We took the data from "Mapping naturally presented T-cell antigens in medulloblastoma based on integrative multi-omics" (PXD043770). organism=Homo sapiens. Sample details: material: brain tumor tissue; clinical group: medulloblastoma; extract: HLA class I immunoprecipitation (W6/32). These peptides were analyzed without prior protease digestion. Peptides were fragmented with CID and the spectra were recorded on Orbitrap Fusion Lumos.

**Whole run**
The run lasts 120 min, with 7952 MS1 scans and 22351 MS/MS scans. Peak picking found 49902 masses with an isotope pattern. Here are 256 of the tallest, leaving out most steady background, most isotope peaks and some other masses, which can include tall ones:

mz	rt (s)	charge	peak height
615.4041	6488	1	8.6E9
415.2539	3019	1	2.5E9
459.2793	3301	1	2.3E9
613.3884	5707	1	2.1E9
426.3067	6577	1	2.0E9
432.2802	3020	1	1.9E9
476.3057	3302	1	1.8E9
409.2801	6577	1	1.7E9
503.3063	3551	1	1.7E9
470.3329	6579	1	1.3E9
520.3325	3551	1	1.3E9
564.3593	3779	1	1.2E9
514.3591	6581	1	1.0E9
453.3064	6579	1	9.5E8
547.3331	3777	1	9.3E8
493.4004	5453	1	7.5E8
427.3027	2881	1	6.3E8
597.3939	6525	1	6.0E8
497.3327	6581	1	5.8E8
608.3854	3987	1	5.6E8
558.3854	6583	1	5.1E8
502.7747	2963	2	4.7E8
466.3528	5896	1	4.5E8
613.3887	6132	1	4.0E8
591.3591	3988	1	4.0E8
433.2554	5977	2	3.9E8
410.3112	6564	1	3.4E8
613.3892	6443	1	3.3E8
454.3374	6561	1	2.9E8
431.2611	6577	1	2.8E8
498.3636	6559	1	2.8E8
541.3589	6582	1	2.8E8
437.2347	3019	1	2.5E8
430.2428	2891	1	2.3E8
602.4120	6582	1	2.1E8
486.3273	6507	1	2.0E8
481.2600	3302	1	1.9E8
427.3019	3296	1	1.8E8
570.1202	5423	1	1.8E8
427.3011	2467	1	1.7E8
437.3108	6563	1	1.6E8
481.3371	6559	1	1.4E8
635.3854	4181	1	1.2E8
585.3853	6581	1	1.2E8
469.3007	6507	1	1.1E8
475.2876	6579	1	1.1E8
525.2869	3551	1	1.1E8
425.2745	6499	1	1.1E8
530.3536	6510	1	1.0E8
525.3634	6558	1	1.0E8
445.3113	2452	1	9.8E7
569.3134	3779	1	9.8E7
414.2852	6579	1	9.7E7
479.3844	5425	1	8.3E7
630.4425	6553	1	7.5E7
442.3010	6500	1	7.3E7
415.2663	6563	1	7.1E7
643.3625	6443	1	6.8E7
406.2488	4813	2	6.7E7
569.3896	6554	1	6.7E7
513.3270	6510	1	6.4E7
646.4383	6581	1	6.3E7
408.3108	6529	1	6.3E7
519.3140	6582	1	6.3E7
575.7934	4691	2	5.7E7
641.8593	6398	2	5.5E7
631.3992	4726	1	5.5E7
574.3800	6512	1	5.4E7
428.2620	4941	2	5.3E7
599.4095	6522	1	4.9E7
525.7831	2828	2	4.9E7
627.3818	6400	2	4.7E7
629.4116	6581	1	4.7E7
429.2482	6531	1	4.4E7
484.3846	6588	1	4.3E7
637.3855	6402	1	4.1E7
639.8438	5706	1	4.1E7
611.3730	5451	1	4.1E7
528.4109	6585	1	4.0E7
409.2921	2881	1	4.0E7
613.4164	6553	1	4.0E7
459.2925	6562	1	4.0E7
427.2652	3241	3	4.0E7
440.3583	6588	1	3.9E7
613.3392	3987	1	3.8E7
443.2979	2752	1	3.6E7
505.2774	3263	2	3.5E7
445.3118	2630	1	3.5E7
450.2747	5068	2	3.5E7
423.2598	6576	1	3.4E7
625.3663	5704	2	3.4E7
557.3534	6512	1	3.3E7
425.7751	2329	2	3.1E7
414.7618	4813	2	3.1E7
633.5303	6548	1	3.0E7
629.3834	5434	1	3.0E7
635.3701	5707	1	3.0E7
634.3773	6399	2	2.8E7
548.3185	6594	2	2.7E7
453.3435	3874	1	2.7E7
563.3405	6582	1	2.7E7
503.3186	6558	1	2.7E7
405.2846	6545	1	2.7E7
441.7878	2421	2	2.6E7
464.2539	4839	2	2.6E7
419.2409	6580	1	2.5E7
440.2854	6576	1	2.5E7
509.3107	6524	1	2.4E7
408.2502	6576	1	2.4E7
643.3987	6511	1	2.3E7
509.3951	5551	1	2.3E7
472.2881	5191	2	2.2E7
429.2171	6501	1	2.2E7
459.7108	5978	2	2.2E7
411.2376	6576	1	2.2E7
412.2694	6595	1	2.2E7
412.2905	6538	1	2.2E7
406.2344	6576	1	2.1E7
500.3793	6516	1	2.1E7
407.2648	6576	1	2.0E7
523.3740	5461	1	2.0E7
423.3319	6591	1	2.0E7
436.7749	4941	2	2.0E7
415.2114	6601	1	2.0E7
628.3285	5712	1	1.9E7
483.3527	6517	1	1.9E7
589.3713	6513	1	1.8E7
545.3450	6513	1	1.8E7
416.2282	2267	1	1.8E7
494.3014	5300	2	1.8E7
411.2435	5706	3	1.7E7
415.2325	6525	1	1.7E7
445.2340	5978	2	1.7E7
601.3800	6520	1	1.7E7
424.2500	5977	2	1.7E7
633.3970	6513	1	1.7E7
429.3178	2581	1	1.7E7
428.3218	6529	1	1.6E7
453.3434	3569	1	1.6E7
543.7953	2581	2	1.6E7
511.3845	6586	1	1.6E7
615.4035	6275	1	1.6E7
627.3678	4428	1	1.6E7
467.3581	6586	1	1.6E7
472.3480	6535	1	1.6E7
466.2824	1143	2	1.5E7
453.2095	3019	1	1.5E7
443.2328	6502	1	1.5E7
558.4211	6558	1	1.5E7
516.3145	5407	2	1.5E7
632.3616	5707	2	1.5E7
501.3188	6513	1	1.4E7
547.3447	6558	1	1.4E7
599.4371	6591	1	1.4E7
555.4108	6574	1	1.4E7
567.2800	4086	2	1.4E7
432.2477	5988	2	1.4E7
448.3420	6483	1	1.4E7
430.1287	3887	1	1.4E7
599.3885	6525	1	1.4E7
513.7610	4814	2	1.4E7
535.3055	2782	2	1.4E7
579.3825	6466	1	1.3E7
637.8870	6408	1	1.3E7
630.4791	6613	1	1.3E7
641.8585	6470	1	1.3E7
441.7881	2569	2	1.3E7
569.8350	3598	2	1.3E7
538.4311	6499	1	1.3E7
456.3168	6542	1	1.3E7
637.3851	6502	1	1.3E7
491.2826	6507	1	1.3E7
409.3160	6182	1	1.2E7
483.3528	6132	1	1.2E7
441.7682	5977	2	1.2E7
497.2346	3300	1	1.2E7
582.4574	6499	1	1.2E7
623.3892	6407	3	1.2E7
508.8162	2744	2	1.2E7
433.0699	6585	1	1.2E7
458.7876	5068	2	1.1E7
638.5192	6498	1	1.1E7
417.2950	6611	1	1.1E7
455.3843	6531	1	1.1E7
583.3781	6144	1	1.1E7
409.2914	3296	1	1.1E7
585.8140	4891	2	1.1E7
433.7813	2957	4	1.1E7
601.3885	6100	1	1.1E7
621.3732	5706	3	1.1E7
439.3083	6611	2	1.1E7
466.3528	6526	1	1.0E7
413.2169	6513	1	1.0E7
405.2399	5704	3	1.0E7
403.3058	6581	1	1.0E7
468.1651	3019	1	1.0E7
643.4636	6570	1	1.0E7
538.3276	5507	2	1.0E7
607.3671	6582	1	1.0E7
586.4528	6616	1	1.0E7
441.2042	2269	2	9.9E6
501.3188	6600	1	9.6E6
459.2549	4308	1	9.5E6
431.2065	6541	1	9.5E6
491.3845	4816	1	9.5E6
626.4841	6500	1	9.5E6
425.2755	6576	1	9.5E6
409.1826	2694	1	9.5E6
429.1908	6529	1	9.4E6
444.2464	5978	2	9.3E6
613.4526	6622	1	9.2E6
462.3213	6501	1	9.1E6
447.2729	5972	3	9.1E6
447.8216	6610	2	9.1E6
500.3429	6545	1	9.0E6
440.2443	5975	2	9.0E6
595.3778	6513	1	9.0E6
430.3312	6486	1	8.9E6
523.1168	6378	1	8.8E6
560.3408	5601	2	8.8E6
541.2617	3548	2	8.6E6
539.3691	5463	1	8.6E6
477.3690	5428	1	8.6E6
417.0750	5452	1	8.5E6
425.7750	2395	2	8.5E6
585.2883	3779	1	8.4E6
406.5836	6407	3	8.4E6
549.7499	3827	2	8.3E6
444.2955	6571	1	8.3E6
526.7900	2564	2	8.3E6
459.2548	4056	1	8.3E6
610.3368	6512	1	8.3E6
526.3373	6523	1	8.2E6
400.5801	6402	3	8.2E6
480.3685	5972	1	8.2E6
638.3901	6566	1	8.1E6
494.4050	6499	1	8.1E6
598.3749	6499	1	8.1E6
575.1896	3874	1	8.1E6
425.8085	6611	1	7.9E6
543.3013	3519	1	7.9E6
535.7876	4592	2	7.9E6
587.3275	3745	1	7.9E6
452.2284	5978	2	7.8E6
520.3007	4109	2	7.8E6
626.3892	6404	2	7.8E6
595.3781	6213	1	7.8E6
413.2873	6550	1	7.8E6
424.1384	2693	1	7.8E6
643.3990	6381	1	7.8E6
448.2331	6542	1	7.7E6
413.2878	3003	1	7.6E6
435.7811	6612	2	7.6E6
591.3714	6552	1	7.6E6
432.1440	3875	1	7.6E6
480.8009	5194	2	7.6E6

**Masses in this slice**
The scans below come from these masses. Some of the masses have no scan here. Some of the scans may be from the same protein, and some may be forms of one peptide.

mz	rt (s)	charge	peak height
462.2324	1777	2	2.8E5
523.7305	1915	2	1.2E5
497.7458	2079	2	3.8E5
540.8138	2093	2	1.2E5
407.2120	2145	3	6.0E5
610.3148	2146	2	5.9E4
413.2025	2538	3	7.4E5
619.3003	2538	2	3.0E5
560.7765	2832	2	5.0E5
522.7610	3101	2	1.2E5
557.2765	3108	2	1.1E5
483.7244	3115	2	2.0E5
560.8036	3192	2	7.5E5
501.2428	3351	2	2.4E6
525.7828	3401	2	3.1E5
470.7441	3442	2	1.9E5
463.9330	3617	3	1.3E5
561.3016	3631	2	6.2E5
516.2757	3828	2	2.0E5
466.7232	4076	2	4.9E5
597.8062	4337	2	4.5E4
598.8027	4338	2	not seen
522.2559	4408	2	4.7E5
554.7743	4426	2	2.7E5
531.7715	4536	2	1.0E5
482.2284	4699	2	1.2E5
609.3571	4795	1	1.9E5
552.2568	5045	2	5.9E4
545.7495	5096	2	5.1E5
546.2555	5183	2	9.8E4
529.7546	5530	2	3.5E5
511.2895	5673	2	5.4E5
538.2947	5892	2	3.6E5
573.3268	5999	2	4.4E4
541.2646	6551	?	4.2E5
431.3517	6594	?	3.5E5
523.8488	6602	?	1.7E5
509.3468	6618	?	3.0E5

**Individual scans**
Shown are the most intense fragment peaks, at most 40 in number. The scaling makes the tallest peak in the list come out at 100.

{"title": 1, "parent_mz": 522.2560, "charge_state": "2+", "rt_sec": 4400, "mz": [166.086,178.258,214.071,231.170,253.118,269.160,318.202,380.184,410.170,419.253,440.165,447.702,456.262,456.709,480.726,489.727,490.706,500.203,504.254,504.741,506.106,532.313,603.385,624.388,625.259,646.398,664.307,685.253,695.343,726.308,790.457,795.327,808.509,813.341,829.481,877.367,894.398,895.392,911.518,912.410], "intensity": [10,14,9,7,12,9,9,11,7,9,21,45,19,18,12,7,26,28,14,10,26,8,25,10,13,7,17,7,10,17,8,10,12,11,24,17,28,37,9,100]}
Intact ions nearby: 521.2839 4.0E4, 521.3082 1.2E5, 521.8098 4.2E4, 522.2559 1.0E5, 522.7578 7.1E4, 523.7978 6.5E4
Candidate sequences:
1) FFDTNTSVL (near certain, 99%)
What each peak is: 231.17 (y2); 318.20 (y3); 410.17 (b3); 419.25 (y4); 625.26 (b5); 726.31 (b6); 795.33 (b7-H2O); 813.34 (b7); 894.40 (b8-H2O); 895.39 (b8-NH3); 912.41 (b8)

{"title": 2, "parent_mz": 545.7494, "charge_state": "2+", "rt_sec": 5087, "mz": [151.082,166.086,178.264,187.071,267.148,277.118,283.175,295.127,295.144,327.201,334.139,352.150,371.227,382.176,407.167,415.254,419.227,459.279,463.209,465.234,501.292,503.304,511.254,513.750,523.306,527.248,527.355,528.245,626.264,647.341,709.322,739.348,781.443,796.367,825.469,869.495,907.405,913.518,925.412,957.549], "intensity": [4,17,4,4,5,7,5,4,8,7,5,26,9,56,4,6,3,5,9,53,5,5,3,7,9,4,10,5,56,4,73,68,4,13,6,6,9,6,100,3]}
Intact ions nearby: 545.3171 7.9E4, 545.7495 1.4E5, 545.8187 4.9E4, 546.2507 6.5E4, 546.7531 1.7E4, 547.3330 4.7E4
Candidate sequences:
1) FFSPM[Oxidation]LGEF (near certain, 99%)
What each peak is: 166.09 (y1); 187.07 (GE internal); 267.15 (a2); 277.12 (y2-H2O); 295.13 (y2); 295.14 (b2); 334.14 (y3-H2O); 352.15 (y3); 382.18 (b3); 465.23 (y4); 513.75 (prec-CH4SO^2+); 626.26 (b5); 709.32 (y6); 739.35 (b6); 796.37 (b7); 907.41 (b8-H2O); 925.41 (b8)

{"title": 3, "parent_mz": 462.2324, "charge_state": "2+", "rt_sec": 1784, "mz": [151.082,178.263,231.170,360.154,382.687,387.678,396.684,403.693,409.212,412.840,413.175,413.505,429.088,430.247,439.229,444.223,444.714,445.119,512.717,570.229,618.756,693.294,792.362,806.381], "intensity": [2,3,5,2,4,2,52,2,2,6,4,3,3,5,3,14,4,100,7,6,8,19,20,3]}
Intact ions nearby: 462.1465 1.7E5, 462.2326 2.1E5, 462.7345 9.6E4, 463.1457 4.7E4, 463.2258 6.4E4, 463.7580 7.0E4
Candidate sequences:
1) HPSEGGQVL (very likely, 90%)
What each peak is: 231.17 (y2); 387.68 (b8-H2O^2+); 396.68 (b8^2+); 693.29 (b7); 792.36 (b8)

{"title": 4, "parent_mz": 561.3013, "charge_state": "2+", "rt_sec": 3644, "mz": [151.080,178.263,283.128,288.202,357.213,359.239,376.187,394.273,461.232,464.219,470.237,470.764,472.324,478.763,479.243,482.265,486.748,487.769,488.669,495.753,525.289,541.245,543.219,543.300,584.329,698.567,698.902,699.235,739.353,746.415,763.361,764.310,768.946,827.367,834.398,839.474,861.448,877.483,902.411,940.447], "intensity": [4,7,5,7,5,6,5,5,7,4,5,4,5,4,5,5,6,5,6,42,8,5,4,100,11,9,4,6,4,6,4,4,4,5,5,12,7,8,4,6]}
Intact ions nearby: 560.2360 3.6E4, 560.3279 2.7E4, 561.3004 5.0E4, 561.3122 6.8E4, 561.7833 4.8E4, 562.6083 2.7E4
Candidate sequences:
1) ASYQEALARL (near certain, 99%)
What each peak is: 288.20 (y2); 359.24 (y3); 472.32 (y4); 482.27 (y8^2+); 486.75 (b9-H2O^2+); 495.75 (b9^2+); 763.36 (b7); 834.40 (b8)

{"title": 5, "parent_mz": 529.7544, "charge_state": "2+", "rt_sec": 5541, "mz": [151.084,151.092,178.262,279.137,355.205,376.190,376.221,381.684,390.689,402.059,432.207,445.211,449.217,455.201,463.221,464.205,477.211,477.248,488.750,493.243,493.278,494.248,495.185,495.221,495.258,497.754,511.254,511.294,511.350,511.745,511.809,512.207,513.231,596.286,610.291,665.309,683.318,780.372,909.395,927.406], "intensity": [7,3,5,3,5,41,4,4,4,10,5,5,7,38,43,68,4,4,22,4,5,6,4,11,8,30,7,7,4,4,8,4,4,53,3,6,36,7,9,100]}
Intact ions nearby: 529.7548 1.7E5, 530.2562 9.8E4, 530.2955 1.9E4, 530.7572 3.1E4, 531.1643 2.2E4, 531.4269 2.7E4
Candidate sequences:
1) FPGFFSPM[Oxidation]L (very likely, 90%)
2) PFGFFSPM[Oxidation]L (long shot, 5%)
What each peak is for the leading candidate: 279.14 (y2); 376.19 (y3); 445.21 (y4-H2O); 449.22 (b4); 463.22 (y4); 497.75 (prec-CH4SO^2+); 596.29 (b5); 610.29 (y5); 665.31 (b6-H2O); 683.32 (b6); 780.37 (b7); 909.40 (b8-H2O); 927.41 (b8)

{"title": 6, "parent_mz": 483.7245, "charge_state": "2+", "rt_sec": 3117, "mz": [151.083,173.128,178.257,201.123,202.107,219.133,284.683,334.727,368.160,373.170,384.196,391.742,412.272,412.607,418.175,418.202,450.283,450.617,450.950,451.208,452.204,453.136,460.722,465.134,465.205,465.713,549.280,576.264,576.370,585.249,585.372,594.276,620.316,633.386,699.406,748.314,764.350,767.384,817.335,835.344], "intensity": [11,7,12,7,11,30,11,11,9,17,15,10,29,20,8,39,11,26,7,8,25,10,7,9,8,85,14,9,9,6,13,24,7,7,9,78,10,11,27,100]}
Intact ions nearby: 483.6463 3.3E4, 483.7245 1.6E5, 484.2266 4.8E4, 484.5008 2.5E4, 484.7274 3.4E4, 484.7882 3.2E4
Candidate sequences:
1) SPTSPDYSL (near certain, 99%)
What each peak is: 201.12 (y2-H2O); 219.13 (y2); 373.17 (b4); 576.26 (y5-H2O); 585.25 (b6); 594.28 (y5); 748.31 (b7); 764.35 (y7-H2O); 817.34 (b8-H2O); 835.34 (b8)

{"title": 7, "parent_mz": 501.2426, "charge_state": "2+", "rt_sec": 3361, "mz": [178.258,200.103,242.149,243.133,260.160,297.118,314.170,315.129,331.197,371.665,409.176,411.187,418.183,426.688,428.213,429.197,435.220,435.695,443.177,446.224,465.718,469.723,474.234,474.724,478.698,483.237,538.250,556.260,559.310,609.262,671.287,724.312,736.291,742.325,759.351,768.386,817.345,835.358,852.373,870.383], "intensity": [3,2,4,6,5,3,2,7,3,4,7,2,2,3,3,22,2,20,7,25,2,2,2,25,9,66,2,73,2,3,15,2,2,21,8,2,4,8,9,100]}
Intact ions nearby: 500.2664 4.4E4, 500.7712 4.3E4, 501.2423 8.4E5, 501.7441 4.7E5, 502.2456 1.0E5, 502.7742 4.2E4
Candidate sequences:
1) SPEEIDAQL (near certain, 98%)
What each peak is: 200.10 (AQ internal); 242.15 (y2-H2O); 243.13 (y2-NH3); 260.16 (y2); 314.17 (y3-NH3); 315.13 (DAQ internal); 331.20 (y3); 428.21 (y4-H2O); 429.20 (y4-NH3); 443.18 (b4); 446.22 (y4); 538.25 (b5-H2O); 556.26 (b5); 559.31 (y5); 671.29 (b6); 724.31 (b7-H2O); 742.33 (b7); 852.37 (b8-H2O); 870.38 (b8)

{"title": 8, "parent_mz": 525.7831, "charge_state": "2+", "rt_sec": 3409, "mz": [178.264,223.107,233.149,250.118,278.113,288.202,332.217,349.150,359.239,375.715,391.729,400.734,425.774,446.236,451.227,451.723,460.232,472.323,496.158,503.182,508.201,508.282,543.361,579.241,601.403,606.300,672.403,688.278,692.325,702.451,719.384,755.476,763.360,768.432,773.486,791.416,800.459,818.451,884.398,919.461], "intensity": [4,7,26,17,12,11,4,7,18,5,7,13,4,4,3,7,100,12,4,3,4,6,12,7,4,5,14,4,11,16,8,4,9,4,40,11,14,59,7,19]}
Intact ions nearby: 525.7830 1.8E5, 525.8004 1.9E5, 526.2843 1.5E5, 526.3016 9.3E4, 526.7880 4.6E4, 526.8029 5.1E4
Compared with scan 4, the neutral mass is about 71.04 Da lighter. The peaks in common include that scan's y2, y3 and y4. Moved by the same mass, divided by the ion's charge: scan 4's b7 to 692.33 (b6 here), b8 to 763.36 (b7 here), b9^2+ to 460.23 (b8^2+ here).
Candidate sequences:
1) SYQEALARL (near certain, 99%)
What each peak is: 223.11 (a2); 288.20 (y2); 359.24 (y3); 391.73 (y7-H2O^2+); 400.73 (y7^2+); 451.23 (b8-H2O^2+); 451.72 (b8-NH3^2+); 460.23 (b8^2+); 472.32 (y4); 508.20 (b4); 543.36 (y5); 579.24 (b5); 672.40 (y6); 692.33 (b6); 763.36 (b7); 800.46 (y7); 919.46 (b8)
Another precursor seems to contribute: NYATRIVTL (2+), giving 233.15 (y2); 278.11 (b2); 332.22 (y3); 349.15 (b3); 601.40 (y5); 606.30 (b5); 702.45 (y6); 719.38 (b6); 773.49 (y7); 818.45 (b7)

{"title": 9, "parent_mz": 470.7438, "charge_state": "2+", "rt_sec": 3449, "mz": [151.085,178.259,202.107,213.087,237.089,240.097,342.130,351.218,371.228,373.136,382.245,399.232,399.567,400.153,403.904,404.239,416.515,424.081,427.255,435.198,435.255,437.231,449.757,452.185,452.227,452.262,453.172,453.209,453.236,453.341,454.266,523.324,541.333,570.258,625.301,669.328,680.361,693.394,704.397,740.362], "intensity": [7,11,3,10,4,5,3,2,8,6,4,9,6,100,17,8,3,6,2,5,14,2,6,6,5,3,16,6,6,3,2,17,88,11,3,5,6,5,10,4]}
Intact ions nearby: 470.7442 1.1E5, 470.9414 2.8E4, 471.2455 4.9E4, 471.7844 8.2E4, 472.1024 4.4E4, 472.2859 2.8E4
Candidate sequences:
1) TVAVGLYAM[Oxidation] (near certain, 99%)
What each peak is: 237.09 (y2); 371.23 (b4); 400.15 (y3); 523.32 (b6-H2O); 541.33 (b6); 570.26 (y5); 669.33 (y6); 704.40 (b7); 740.36 (y7)

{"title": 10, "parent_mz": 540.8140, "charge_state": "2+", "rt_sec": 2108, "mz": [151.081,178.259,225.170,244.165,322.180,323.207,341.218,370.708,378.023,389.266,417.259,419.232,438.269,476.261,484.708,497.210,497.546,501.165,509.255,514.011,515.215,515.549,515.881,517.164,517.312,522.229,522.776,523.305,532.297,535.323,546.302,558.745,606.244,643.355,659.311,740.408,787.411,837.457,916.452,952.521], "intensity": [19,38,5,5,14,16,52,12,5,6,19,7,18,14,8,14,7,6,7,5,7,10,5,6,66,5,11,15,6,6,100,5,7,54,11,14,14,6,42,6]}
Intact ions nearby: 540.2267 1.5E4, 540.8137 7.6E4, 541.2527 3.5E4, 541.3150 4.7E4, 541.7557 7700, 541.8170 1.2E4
Candidate sequences:
1) RIFEPPPPK (near certain, 99%)
What each peak is: 244.17 (y2); 322.18 (b5^2+); 323.21 (y3-H2O); 341.22 (y3); 370.71 (b6^2+); 389.27 (a3); 417.26 (b3); 419.23 (b7^2+); 438.27 (y4); 532.30 (prec-NH3^2+); 535.32 (y5); 546.30 (b4); 643.36 (b5); 740.41 (b6); 837.46 (b7)
Another precursor seems to contribute: LPQHPDVEM[Oxidation] (2+), giving 476.26 (b4); 606.24 (y5); 787.41 (b7); 916.45 (b8)

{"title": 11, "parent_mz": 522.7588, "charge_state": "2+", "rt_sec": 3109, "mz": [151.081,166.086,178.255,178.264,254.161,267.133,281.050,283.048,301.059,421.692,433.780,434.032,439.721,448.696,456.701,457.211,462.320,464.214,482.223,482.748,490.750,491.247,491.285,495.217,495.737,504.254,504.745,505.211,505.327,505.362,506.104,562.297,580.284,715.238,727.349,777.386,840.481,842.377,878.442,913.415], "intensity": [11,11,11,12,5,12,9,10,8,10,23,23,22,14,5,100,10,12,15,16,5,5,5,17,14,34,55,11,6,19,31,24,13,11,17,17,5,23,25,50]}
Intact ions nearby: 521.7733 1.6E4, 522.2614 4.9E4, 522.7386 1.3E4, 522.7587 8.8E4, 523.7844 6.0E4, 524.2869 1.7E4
Candidate sequences:
1) RPDPNFDAL (near certain, 99%)
What each peak is: 254.16 (b2); 421.69 (b7^2+); 448.70 (b8-NH3^2+); 457.21 (b8^2+); 580.28 (b5); 727.35 (b6); 842.38 (b7); 913.42 (b8)

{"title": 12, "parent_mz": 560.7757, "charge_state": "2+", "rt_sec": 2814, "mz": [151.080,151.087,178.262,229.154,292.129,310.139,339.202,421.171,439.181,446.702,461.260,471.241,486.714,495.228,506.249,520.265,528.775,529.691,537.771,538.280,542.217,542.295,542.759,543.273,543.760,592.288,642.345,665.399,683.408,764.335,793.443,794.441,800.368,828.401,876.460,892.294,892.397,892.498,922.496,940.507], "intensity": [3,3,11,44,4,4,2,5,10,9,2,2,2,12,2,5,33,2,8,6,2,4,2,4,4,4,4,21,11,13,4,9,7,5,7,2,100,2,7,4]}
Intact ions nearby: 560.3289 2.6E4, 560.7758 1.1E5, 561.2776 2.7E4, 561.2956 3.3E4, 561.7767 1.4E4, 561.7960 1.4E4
Candidate sequences:
1) M[Oxidation]PPHIGDQPL (near certain, 99%)
What each peak is: 229.15 (y2); 339.20 (y3-H2O); 446.70 (b8^2+); 486.71 (b9-NH3^2+); 495.23 (b9^2+); 528.78 (prec-CH4SO^2+); 592.29 (b5); 642.35 (y6); 764.34 (b7); 828.40 (b8-CH4SO); 876.46 (y8); 892.40 (b8)

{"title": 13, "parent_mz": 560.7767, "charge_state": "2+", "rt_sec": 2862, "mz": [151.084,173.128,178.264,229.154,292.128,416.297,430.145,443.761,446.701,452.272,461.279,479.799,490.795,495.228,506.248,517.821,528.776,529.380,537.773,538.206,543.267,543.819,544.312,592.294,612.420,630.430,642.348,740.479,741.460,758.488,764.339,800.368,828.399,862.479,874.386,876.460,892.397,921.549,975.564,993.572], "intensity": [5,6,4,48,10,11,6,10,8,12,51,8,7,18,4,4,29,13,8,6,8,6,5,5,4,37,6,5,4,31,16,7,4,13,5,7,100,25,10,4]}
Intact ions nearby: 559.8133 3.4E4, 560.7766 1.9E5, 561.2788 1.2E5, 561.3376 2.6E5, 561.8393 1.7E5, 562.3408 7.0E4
Same precursor as scan 12. The peaks in common include scan 12's b5, b7, b8, b8^2+, b9^2+, y2, y6 and y8.
Candidate sequences:
1) M[Oxidation]PPHIGDQPL (near certain, 99%)
What each peak is: 229.15 (y2); 446.70 (b8^2+); 495.23 (b9^2+); 528.78 (prec-CH4SO^2+); 592.29 (b5); 642.35 (y6); 764.34 (b7); 828.40 (b8-CH4SO); 874.39 (b8-H2O); 876.46 (y8); 892.40 (b8)

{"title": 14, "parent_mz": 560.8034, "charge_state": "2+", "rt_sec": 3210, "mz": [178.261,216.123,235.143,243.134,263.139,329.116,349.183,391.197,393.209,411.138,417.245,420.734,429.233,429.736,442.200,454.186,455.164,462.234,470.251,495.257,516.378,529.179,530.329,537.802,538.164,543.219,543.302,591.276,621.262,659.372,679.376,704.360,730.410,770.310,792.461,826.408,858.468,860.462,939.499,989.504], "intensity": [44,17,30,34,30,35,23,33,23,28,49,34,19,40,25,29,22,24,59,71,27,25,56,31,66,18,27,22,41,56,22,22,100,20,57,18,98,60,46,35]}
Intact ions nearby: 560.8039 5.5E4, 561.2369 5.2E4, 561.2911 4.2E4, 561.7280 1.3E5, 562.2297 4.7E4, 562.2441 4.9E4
Candidate sequences:
1) VYQAELREL (near certain, 99%)
What each peak is: 235.14 (a2); 243.13 (y2-H2O); 263.14 (b2); 391.20 (b3); 417.25 (y3); 420.73 (y7-H2O^2+); 429.74 (y7^2+); 462.23 (b4); 495.26 (b8^2+); 530.33 (y4); 591.28 (b5); 659.37 (y5); 704.36 (b6); 730.41 (y6); 858.47 (y7); 860.46 (b7); 989.50 (b8)

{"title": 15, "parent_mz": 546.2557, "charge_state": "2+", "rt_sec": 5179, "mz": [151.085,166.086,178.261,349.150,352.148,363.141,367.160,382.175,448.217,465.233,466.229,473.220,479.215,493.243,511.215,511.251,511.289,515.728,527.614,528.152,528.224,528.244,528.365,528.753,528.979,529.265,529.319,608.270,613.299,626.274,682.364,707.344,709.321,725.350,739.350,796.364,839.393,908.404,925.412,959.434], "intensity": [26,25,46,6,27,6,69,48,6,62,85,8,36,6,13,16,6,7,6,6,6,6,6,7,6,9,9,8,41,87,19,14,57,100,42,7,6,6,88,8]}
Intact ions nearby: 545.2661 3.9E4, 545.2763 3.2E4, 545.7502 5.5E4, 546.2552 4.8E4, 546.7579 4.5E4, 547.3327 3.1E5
Candidate sequences:
1) SYDLFVNSF (near certain, 99%)
What each peak is: 166.09 (y1); 349.15 (y3-H2O); 367.16 (y3); 448.22 (y4-H2O); 466.23 (y4); 479.22 (b4); 608.27 (b5-H2O); 613.30 (y5); 707.34 (b6-H2O); 725.35 (b6); 839.39 (b7)
Another precursor seems to contribute: FFSPM[Oxidation]LGEF (2+), giving 352.15 (y3); 382.18 (b3); 465.23 (y4); 709.32 (y6); 739.35 (b6); 796.36 (b7); 925.41 (b8)

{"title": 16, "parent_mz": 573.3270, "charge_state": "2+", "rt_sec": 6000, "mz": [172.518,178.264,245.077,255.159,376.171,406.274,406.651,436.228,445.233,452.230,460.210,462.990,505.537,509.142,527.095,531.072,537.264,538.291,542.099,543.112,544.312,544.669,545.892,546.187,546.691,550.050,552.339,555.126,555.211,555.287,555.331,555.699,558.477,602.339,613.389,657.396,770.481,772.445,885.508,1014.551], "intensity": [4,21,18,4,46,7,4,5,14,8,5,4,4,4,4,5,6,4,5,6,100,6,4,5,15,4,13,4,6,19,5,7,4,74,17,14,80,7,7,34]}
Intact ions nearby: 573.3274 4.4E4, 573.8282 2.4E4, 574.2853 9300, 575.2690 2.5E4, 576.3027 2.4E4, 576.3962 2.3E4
Candidate sequences:
1) YPIAVLIDEL (near certain, 99%)
What each peak is: 245.08 (DE internal); 376.17 (y3); 544.31 (b5); 602.34 (y5); 657.40 (b6); 770.48 (b7); 772.45 (y7); 885.51 (b8); 1014.55 (b9)

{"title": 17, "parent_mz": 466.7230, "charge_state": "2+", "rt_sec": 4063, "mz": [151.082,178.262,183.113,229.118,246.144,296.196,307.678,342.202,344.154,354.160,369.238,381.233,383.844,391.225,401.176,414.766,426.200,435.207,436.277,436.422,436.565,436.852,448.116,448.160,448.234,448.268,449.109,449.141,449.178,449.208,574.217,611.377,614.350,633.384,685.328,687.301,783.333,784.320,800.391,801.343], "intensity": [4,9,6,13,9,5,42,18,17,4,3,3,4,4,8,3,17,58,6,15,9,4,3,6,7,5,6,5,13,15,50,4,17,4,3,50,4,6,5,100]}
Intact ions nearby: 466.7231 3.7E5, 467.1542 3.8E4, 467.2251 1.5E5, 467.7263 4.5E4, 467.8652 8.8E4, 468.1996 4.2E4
Candidate sequences:
1) M[Oxidation]PDVDLNL (likely, 75%)
2) another sequence or form (long shot, 25%)
What each peak is: 229.12 (y2-NH3); 246.14 (y2); 342.20 (y3-NH3); 574.22 (b5); 687.30 (b6); 783.33 (b7-H2O); 784.32 (b7-NH3); 801.34 (b7)

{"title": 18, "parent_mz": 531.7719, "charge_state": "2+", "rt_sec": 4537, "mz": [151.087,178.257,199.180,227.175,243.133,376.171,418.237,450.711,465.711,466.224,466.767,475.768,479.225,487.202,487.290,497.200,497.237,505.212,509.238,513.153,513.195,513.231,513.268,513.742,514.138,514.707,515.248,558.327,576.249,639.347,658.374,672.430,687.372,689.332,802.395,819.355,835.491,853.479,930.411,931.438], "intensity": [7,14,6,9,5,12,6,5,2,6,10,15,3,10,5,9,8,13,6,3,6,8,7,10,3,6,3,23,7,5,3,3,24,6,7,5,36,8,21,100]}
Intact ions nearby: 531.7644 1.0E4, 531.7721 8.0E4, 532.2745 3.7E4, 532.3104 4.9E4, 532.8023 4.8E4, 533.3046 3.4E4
Candidate sequences:
1) LPYLAEDEL (near certain, 99%)
What each peak is: 243.13 (y2-H2O); 376.17 (y3); 487.20 (y4-H2O); 487.29 (b4); 505.21 (y4); 558.33 (b5); 576.25 (y5); 687.37 (b6); 689.33 (y6); 802.40 (b7); 931.44 (b8)

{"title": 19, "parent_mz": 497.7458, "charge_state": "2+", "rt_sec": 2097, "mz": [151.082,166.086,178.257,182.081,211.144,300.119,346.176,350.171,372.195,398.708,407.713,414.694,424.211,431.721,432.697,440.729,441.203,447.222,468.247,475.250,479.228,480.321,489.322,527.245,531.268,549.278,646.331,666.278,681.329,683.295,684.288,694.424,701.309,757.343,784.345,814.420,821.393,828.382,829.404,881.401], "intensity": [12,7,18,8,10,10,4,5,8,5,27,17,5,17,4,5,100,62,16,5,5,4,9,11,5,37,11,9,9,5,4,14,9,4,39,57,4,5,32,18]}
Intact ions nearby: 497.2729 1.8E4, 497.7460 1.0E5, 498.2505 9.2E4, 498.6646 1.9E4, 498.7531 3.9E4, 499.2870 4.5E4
Candidate sequences:
1) LPSNDSSKF (near certain, 99%)
What each peak is: 166.09 (y1); 211.14 (b2); 441.20 (y8^2+); 468.25 (y4); 527.25 (b5); 683.30 (b7-H2O); 684.29 (b7-NH3); 701.31 (b7); 784.35 (y7); 829.40 (b8); 881.40 (y8)

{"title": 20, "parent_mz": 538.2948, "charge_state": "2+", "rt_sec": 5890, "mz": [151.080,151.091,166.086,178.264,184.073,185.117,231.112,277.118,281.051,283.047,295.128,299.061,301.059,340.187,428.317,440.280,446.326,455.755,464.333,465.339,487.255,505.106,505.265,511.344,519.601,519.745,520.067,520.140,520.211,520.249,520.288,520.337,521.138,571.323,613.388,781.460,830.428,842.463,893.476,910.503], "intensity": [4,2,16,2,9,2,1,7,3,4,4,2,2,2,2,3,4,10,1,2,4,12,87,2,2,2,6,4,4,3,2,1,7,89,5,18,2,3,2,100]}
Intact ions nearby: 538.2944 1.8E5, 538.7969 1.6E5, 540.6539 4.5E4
Candidate sequences:
1) VPFNIPLEF (very likely, 90%)
What each peak is: 166.09 (y1); 277.12 (y2-H2O); 295.13 (y2); 340.19 (PLE internal); 487.26 (y4-H2O); 505.27 (y4); 571.32 (b5); 781.46 (b7); 893.48 (b8-NH3); 910.50 (b8)

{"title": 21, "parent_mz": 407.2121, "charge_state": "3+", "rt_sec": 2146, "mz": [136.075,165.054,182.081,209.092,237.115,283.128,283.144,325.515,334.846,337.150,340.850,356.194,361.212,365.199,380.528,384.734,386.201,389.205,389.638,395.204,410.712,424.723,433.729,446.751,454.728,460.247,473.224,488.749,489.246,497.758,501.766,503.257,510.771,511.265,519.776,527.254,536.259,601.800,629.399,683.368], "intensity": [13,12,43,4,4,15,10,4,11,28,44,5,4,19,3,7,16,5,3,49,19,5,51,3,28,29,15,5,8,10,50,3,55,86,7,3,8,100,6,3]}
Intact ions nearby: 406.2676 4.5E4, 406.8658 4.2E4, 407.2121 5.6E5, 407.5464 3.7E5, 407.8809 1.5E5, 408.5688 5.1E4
Candidate sequences:
1) QPQHPLHVTY (near certain, 99%)
What each peak is: 136.08 (immonium Y); 182.08 (y1); 209.09 (b2-NH3); 237.12 (b4-H2O^2+); 283.13 (y2); 337.15 (b3-NH3); 356.19 (y6-H2O^2+); 365.20 (y6^2+); 410.71 (b7-H2O^2+); 424.72 (y7-H2O^2+); 433.73 (y7^2+); 460.25 (b8-H2O^2+); 473.22 (b4-H2O); 488.75 (y8-H2O^2+); 489.25 (y8-NH3^2+); 497.76 (y8^2+); 510.77 (b9-H2O^2+); 511.27 (b9-NH3^2+); 519.78 (b9^2+)

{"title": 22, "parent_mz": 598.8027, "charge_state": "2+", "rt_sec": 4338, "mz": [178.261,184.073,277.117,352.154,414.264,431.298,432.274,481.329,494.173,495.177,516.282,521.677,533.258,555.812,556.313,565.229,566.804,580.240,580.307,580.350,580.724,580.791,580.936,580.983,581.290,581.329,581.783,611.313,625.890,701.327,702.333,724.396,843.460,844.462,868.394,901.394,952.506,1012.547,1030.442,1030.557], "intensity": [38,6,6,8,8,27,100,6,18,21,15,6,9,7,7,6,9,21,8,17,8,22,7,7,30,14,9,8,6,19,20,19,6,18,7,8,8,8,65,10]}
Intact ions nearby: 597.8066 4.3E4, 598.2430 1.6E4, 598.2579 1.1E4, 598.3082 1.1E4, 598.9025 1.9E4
Candidate sequences:
1) M[Oxidation]PDLLDINHL (very likely, 90%)
What each peak is: 516.28 (y9-H2O^2+); 533.26 (b9^2+); 566.80 (prec-CH4SO^2+); 611.31 (y5); 724.40 (y6); 952.51 (y8)

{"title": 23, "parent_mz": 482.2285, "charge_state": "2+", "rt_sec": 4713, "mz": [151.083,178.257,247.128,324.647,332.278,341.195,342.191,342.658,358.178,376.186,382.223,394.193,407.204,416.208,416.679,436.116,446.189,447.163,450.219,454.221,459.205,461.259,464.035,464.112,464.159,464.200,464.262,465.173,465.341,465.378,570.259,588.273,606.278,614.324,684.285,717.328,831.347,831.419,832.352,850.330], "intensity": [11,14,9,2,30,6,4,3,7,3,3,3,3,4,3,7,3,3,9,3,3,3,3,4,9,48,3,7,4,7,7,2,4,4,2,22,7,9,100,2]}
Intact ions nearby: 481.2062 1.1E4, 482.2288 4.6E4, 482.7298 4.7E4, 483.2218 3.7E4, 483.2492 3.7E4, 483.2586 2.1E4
Candidate sequences:
1) IPM[Oxidation]PDFDL (near certain, 99%)
What each peak is: 247.13 (y2); 358.18 (b3); 376.19 (y3-H2O); 394.19 (y3); 570.26 (b5); 588.27 (y5-H2O); 606.28 (y5); 717.33 (b6); 832.35 (b7)

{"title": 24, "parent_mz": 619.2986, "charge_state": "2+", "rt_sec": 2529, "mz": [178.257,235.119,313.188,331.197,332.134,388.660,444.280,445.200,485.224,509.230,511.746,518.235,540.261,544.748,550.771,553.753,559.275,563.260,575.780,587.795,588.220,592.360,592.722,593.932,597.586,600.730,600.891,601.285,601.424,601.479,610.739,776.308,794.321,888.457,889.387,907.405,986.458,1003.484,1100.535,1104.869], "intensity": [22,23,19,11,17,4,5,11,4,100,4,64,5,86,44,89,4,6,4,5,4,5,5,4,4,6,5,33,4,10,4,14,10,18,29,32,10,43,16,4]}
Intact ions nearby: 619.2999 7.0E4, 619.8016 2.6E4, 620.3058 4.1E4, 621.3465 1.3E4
Candidate sequences:
1) HPDYGSHIQAL (near certain, 99%)
What each peak is: 235.12 (b2); 313.19 (y3-H2O); 331.20 (y3); 332.13 (b3-H2O); 388.66 (b7-H2O^2+); 444.28 (y4); 445.20 (b8-H2O^2+); 509.23 (b9-H2O^2+); 518.24 (b9^2+); 544.75 (b10-H2O^2+); 550.77 (y10^2+); 553.75 (b10^2+); 776.31 (b7-H2O); 794.32 (b7); 888.46 (y8); 889.39 (b8-H2O); 907.41 (b8); 986.46 (y9-NH3); 1003.48 (y9); 1100.54 (y10)

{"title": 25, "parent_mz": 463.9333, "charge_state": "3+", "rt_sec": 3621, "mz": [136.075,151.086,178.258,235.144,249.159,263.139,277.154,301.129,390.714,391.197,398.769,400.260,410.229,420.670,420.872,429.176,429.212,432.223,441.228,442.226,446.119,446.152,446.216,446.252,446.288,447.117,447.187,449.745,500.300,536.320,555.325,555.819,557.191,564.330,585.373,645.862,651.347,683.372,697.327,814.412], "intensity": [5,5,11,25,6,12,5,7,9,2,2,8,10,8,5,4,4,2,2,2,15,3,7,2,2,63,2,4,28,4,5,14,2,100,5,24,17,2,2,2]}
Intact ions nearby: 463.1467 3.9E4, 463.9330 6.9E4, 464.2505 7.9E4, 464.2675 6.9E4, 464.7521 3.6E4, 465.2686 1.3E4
Against scan 14, this peptide measures about 269.19 Da heavier. The peaks in common include that scan's b2 and b3. Shifted by that mass, divided by the ion's charge: that scan's y7^2+ to 564.33 (y9^2+ here).
Candidate sequences:
1) VYQAELRELRL (very likely, 90%)
What each peak is: 136.08 (immonium Y); 235.14 (a2); 263.14 (b2); 391.20 (b3); 400.26 (y6^2+); 442.23 (QAEL internal); 500.30 (y8^2+); 555.33 (y9-H2O^2+); 555.82 (y9-NH3^2+); 564.33 (y9^2+); 645.86 (y10^2+)

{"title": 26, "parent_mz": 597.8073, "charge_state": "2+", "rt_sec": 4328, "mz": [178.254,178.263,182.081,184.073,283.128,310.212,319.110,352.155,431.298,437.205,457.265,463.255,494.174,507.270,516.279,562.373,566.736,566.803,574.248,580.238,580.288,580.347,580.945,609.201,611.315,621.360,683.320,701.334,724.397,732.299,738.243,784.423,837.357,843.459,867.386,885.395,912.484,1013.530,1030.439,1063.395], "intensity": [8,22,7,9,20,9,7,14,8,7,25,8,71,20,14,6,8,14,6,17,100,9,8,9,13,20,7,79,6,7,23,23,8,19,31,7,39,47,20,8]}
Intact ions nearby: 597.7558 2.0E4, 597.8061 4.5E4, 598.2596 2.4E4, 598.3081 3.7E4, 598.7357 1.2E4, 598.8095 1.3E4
Candidate sequences:
1) VPIPDVYQTY (near certain, 99%)
What each peak is: 182.08 (y1); 283.13 (y2); 310.21 (b3); 574.25 (y4); 621.36 (b6); 784.42 (b7); 867.39 (y7-H2O); 885.40 (y7); 912.48 (b8); 1013.53 (b9)

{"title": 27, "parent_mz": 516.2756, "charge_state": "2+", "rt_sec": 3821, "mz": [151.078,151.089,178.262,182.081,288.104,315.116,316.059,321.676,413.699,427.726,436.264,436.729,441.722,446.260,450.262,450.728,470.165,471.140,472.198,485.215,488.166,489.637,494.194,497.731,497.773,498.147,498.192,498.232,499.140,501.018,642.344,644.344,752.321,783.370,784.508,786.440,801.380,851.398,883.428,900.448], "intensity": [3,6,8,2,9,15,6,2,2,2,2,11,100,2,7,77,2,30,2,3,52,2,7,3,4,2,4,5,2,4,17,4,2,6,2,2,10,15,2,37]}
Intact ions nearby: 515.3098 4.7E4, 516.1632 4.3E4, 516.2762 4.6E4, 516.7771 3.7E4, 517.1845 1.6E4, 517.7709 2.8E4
Candidate sequences:
1) M[Oxidation]PVLEQSVL (very likely, 90%)
What each peak is: 446.26 (y4); 783.37 (b7-H2O); 801.38 (b7); 883.43 (b8-NH3); 900.45 (b8)

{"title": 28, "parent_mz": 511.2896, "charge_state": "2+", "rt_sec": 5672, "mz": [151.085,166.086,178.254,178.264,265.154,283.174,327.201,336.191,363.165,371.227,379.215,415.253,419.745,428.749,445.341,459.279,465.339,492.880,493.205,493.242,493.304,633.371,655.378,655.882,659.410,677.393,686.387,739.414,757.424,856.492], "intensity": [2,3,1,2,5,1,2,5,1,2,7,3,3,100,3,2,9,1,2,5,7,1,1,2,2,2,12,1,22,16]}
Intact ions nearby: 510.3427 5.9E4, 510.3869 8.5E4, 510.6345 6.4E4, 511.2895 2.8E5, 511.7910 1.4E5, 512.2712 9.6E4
Candidate sequences:
1) QYAPLLAVF (near certain, 99%)
What each peak is: 166.09 (y1); 265.15 (y2); 336.19 (y3); 363.17 (b3); 659.41 (y6); 686.39 (b6); 739.41 (b7-H2O); 757.42 (b7); 856.49 (b8)

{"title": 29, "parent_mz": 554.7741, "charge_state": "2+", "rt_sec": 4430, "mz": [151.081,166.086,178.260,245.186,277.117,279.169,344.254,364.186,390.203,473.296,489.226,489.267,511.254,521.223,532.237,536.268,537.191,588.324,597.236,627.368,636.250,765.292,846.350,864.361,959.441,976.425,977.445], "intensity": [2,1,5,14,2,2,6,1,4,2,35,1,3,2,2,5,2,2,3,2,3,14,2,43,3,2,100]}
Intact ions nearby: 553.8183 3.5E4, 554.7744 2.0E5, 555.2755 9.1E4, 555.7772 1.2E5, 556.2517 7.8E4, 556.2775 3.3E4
Candidate sequences:
1) IYDEDEVLL (near certain, 99%)
What each peak is: 245.19 (y2); 344.25 (y3); 364.19 (a3); 473.30 (y4); 521.22 (b4); 588.32 (y5); 636.25 (b5); 765.29 (b6); 846.35 (b7-H2O); 864.36 (b7); 959.44 (b8-H2O); 977.45 (b8)

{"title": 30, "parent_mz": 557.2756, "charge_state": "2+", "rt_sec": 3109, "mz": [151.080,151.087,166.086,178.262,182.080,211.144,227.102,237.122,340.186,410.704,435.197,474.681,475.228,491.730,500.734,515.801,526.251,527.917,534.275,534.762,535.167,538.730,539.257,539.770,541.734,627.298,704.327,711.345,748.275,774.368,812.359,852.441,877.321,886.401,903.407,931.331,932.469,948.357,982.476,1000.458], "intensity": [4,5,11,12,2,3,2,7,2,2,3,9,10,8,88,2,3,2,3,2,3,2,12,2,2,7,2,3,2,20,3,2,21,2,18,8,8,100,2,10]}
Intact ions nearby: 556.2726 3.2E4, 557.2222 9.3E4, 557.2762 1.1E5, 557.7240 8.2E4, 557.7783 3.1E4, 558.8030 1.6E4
Candidate sequences:
1) LPEFTKSEY (near certain, 99%)
What each peak is: 182.08 (y1); 211.14 (b2); 227.10 (PE internal); 340.19 (b3); 491.73 (y8-H2O^2+); 500.73 (y8^2+); 526.25 (y4); 627.30 (y5); 774.37 (y6); 903.41 (y7); 932.47 (b8); 1000.46 (y8)

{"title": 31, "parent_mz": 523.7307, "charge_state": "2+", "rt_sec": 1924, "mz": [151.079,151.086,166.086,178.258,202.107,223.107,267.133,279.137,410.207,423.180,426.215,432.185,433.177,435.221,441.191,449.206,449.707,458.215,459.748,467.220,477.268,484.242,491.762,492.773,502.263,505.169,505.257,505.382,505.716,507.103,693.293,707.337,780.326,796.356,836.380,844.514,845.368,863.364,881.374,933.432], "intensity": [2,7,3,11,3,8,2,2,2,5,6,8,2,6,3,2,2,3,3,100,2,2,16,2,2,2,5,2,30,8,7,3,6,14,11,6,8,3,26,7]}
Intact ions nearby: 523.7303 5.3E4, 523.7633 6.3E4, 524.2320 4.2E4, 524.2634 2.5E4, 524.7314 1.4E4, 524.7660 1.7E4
Candidate sequences:
1) SYNRGDSTF (near certain, 99%)
What each peak is: 166.09 (y1); 223.11 (a2); 267.13 (y2); 432.19 (b8-H2O^2+); 441.19 (b8^2+); 693.29 (b6); 780.33 (b7); 796.36 (y7); 863.36 (b8-H2O); 881.37 (b8)

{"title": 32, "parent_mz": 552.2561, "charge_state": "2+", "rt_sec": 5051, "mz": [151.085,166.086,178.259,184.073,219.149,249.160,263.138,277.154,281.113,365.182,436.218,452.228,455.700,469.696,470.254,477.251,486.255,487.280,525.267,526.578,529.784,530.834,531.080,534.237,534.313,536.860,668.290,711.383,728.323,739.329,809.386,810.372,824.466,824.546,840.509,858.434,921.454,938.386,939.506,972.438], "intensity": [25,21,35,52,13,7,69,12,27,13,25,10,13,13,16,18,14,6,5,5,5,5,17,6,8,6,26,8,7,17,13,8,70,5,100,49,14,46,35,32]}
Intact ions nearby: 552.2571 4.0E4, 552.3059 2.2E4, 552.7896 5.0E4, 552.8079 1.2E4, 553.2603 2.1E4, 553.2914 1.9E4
Candidate sequences:
1) EYDFIAAQF (very likely, 90%)
What each peak is: 166.09 (y1); 365.18 (y3); 436.22 (y4); 668.29 (b5); 739.33 (b6); 810.37 (b7)

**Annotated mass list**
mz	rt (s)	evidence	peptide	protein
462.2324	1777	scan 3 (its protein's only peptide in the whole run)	HPSEGGQVL	PACS2 (rests on one peptide)
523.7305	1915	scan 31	SYNRGDSTF	FGA
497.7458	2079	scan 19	LPSNDSSKF	UBTF
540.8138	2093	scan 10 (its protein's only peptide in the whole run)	RIFEPPPPK	DHX15 (rests on one peptide)
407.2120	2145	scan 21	QPQHPLHVTY	PEBP1
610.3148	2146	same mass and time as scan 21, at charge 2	QPQHPLHVTY	PEBP1
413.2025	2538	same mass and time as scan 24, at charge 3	HPDYGSHIQAL	CAT
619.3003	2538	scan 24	HPDYGSHIQAL	CAT
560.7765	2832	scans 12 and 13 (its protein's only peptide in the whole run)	M[Oxidation]PPHIGDQPL	BLVRB (rests on one peptide)
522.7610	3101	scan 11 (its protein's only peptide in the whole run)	RPDPNFDAL	RING1 (or a close relative) (rests on one peptide)
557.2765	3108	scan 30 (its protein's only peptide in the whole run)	LPEFTKSEY	KLHL24 (rests on one peptide)
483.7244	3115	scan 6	SPTSPDYSL	SASH3
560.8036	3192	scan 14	VYQAELREL	GFAP
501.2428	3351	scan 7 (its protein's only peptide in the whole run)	SPEEIDAQL	PDAP1 (rests on one peptide)
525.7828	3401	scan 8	SYQEALARL	GFAP
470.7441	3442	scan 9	TVAVGLYAM[Oxidation]	HMOX1
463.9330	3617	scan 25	VYQAELRELRL	GFAP
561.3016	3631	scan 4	ASYQEALARL	GFAP
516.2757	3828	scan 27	M[Oxidation]PVLEQSVL	KDM5C (or a close relative)
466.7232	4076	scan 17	M[Oxidation]PDVDLNL (uncertain)	AHNAK, if the peptide is right
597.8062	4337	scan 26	VPIPDVYQTY	RBM47
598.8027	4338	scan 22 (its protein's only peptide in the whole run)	M[Oxidation]PDLLDINHL	USP13 (rests on one peptide)
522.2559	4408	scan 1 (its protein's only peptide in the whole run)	FFDTNTSVL	CKAP5 (rests on one peptide)
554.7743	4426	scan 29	IYDEDEVLL	PPP2R1A (or a close relative)
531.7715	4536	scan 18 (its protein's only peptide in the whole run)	LPYLAEDEL	GP1BB (rests on one peptide)
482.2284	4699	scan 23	IPM[Oxidation]PDFDL	AHNAK
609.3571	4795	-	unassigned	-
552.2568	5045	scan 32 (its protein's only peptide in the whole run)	EYDFIAAQF	PTCH1 (rests on one peptide)
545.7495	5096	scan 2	FFSPM[Oxidation]LGEF	FGA
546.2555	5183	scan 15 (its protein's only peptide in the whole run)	SYDLFVNSF	TMEM138 (rests on one peptide)
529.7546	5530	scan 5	FPGFFSPM[Oxidation]L	FGA
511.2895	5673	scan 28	QYAPLLAVF	BZW2
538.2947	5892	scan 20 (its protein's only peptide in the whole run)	VPFNIPLEF	SMCHD1 (rests on one peptide)
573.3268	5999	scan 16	YPIAVLIDEL	PPP2R1A (or a close relative)
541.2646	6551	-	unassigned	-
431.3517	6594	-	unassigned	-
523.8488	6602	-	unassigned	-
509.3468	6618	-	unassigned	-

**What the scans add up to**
- Scans 2, 5 and 31: 3 peptides of Fibrinogen alpha chain (FGA, P02671). These scans cover residues 529-540 and 588-596 of its 866 residues.
- Scans 4, 8, 14 and 25: 4 peptides of Glial fibrillary acidic protein (GFAP, P14136). These scans cover residues 115-125 and 322-331 of its 432 residues.
- Scans 16 and 29: 2 peptides of Serine/threonine-protein phosphatase 2A 65 kDa regulatory subunit A alpha isoform (PPP2R1A, P30153). These scans cover residues 11-20 and 59-67 of its 589 residues. Each could also come from a close relative.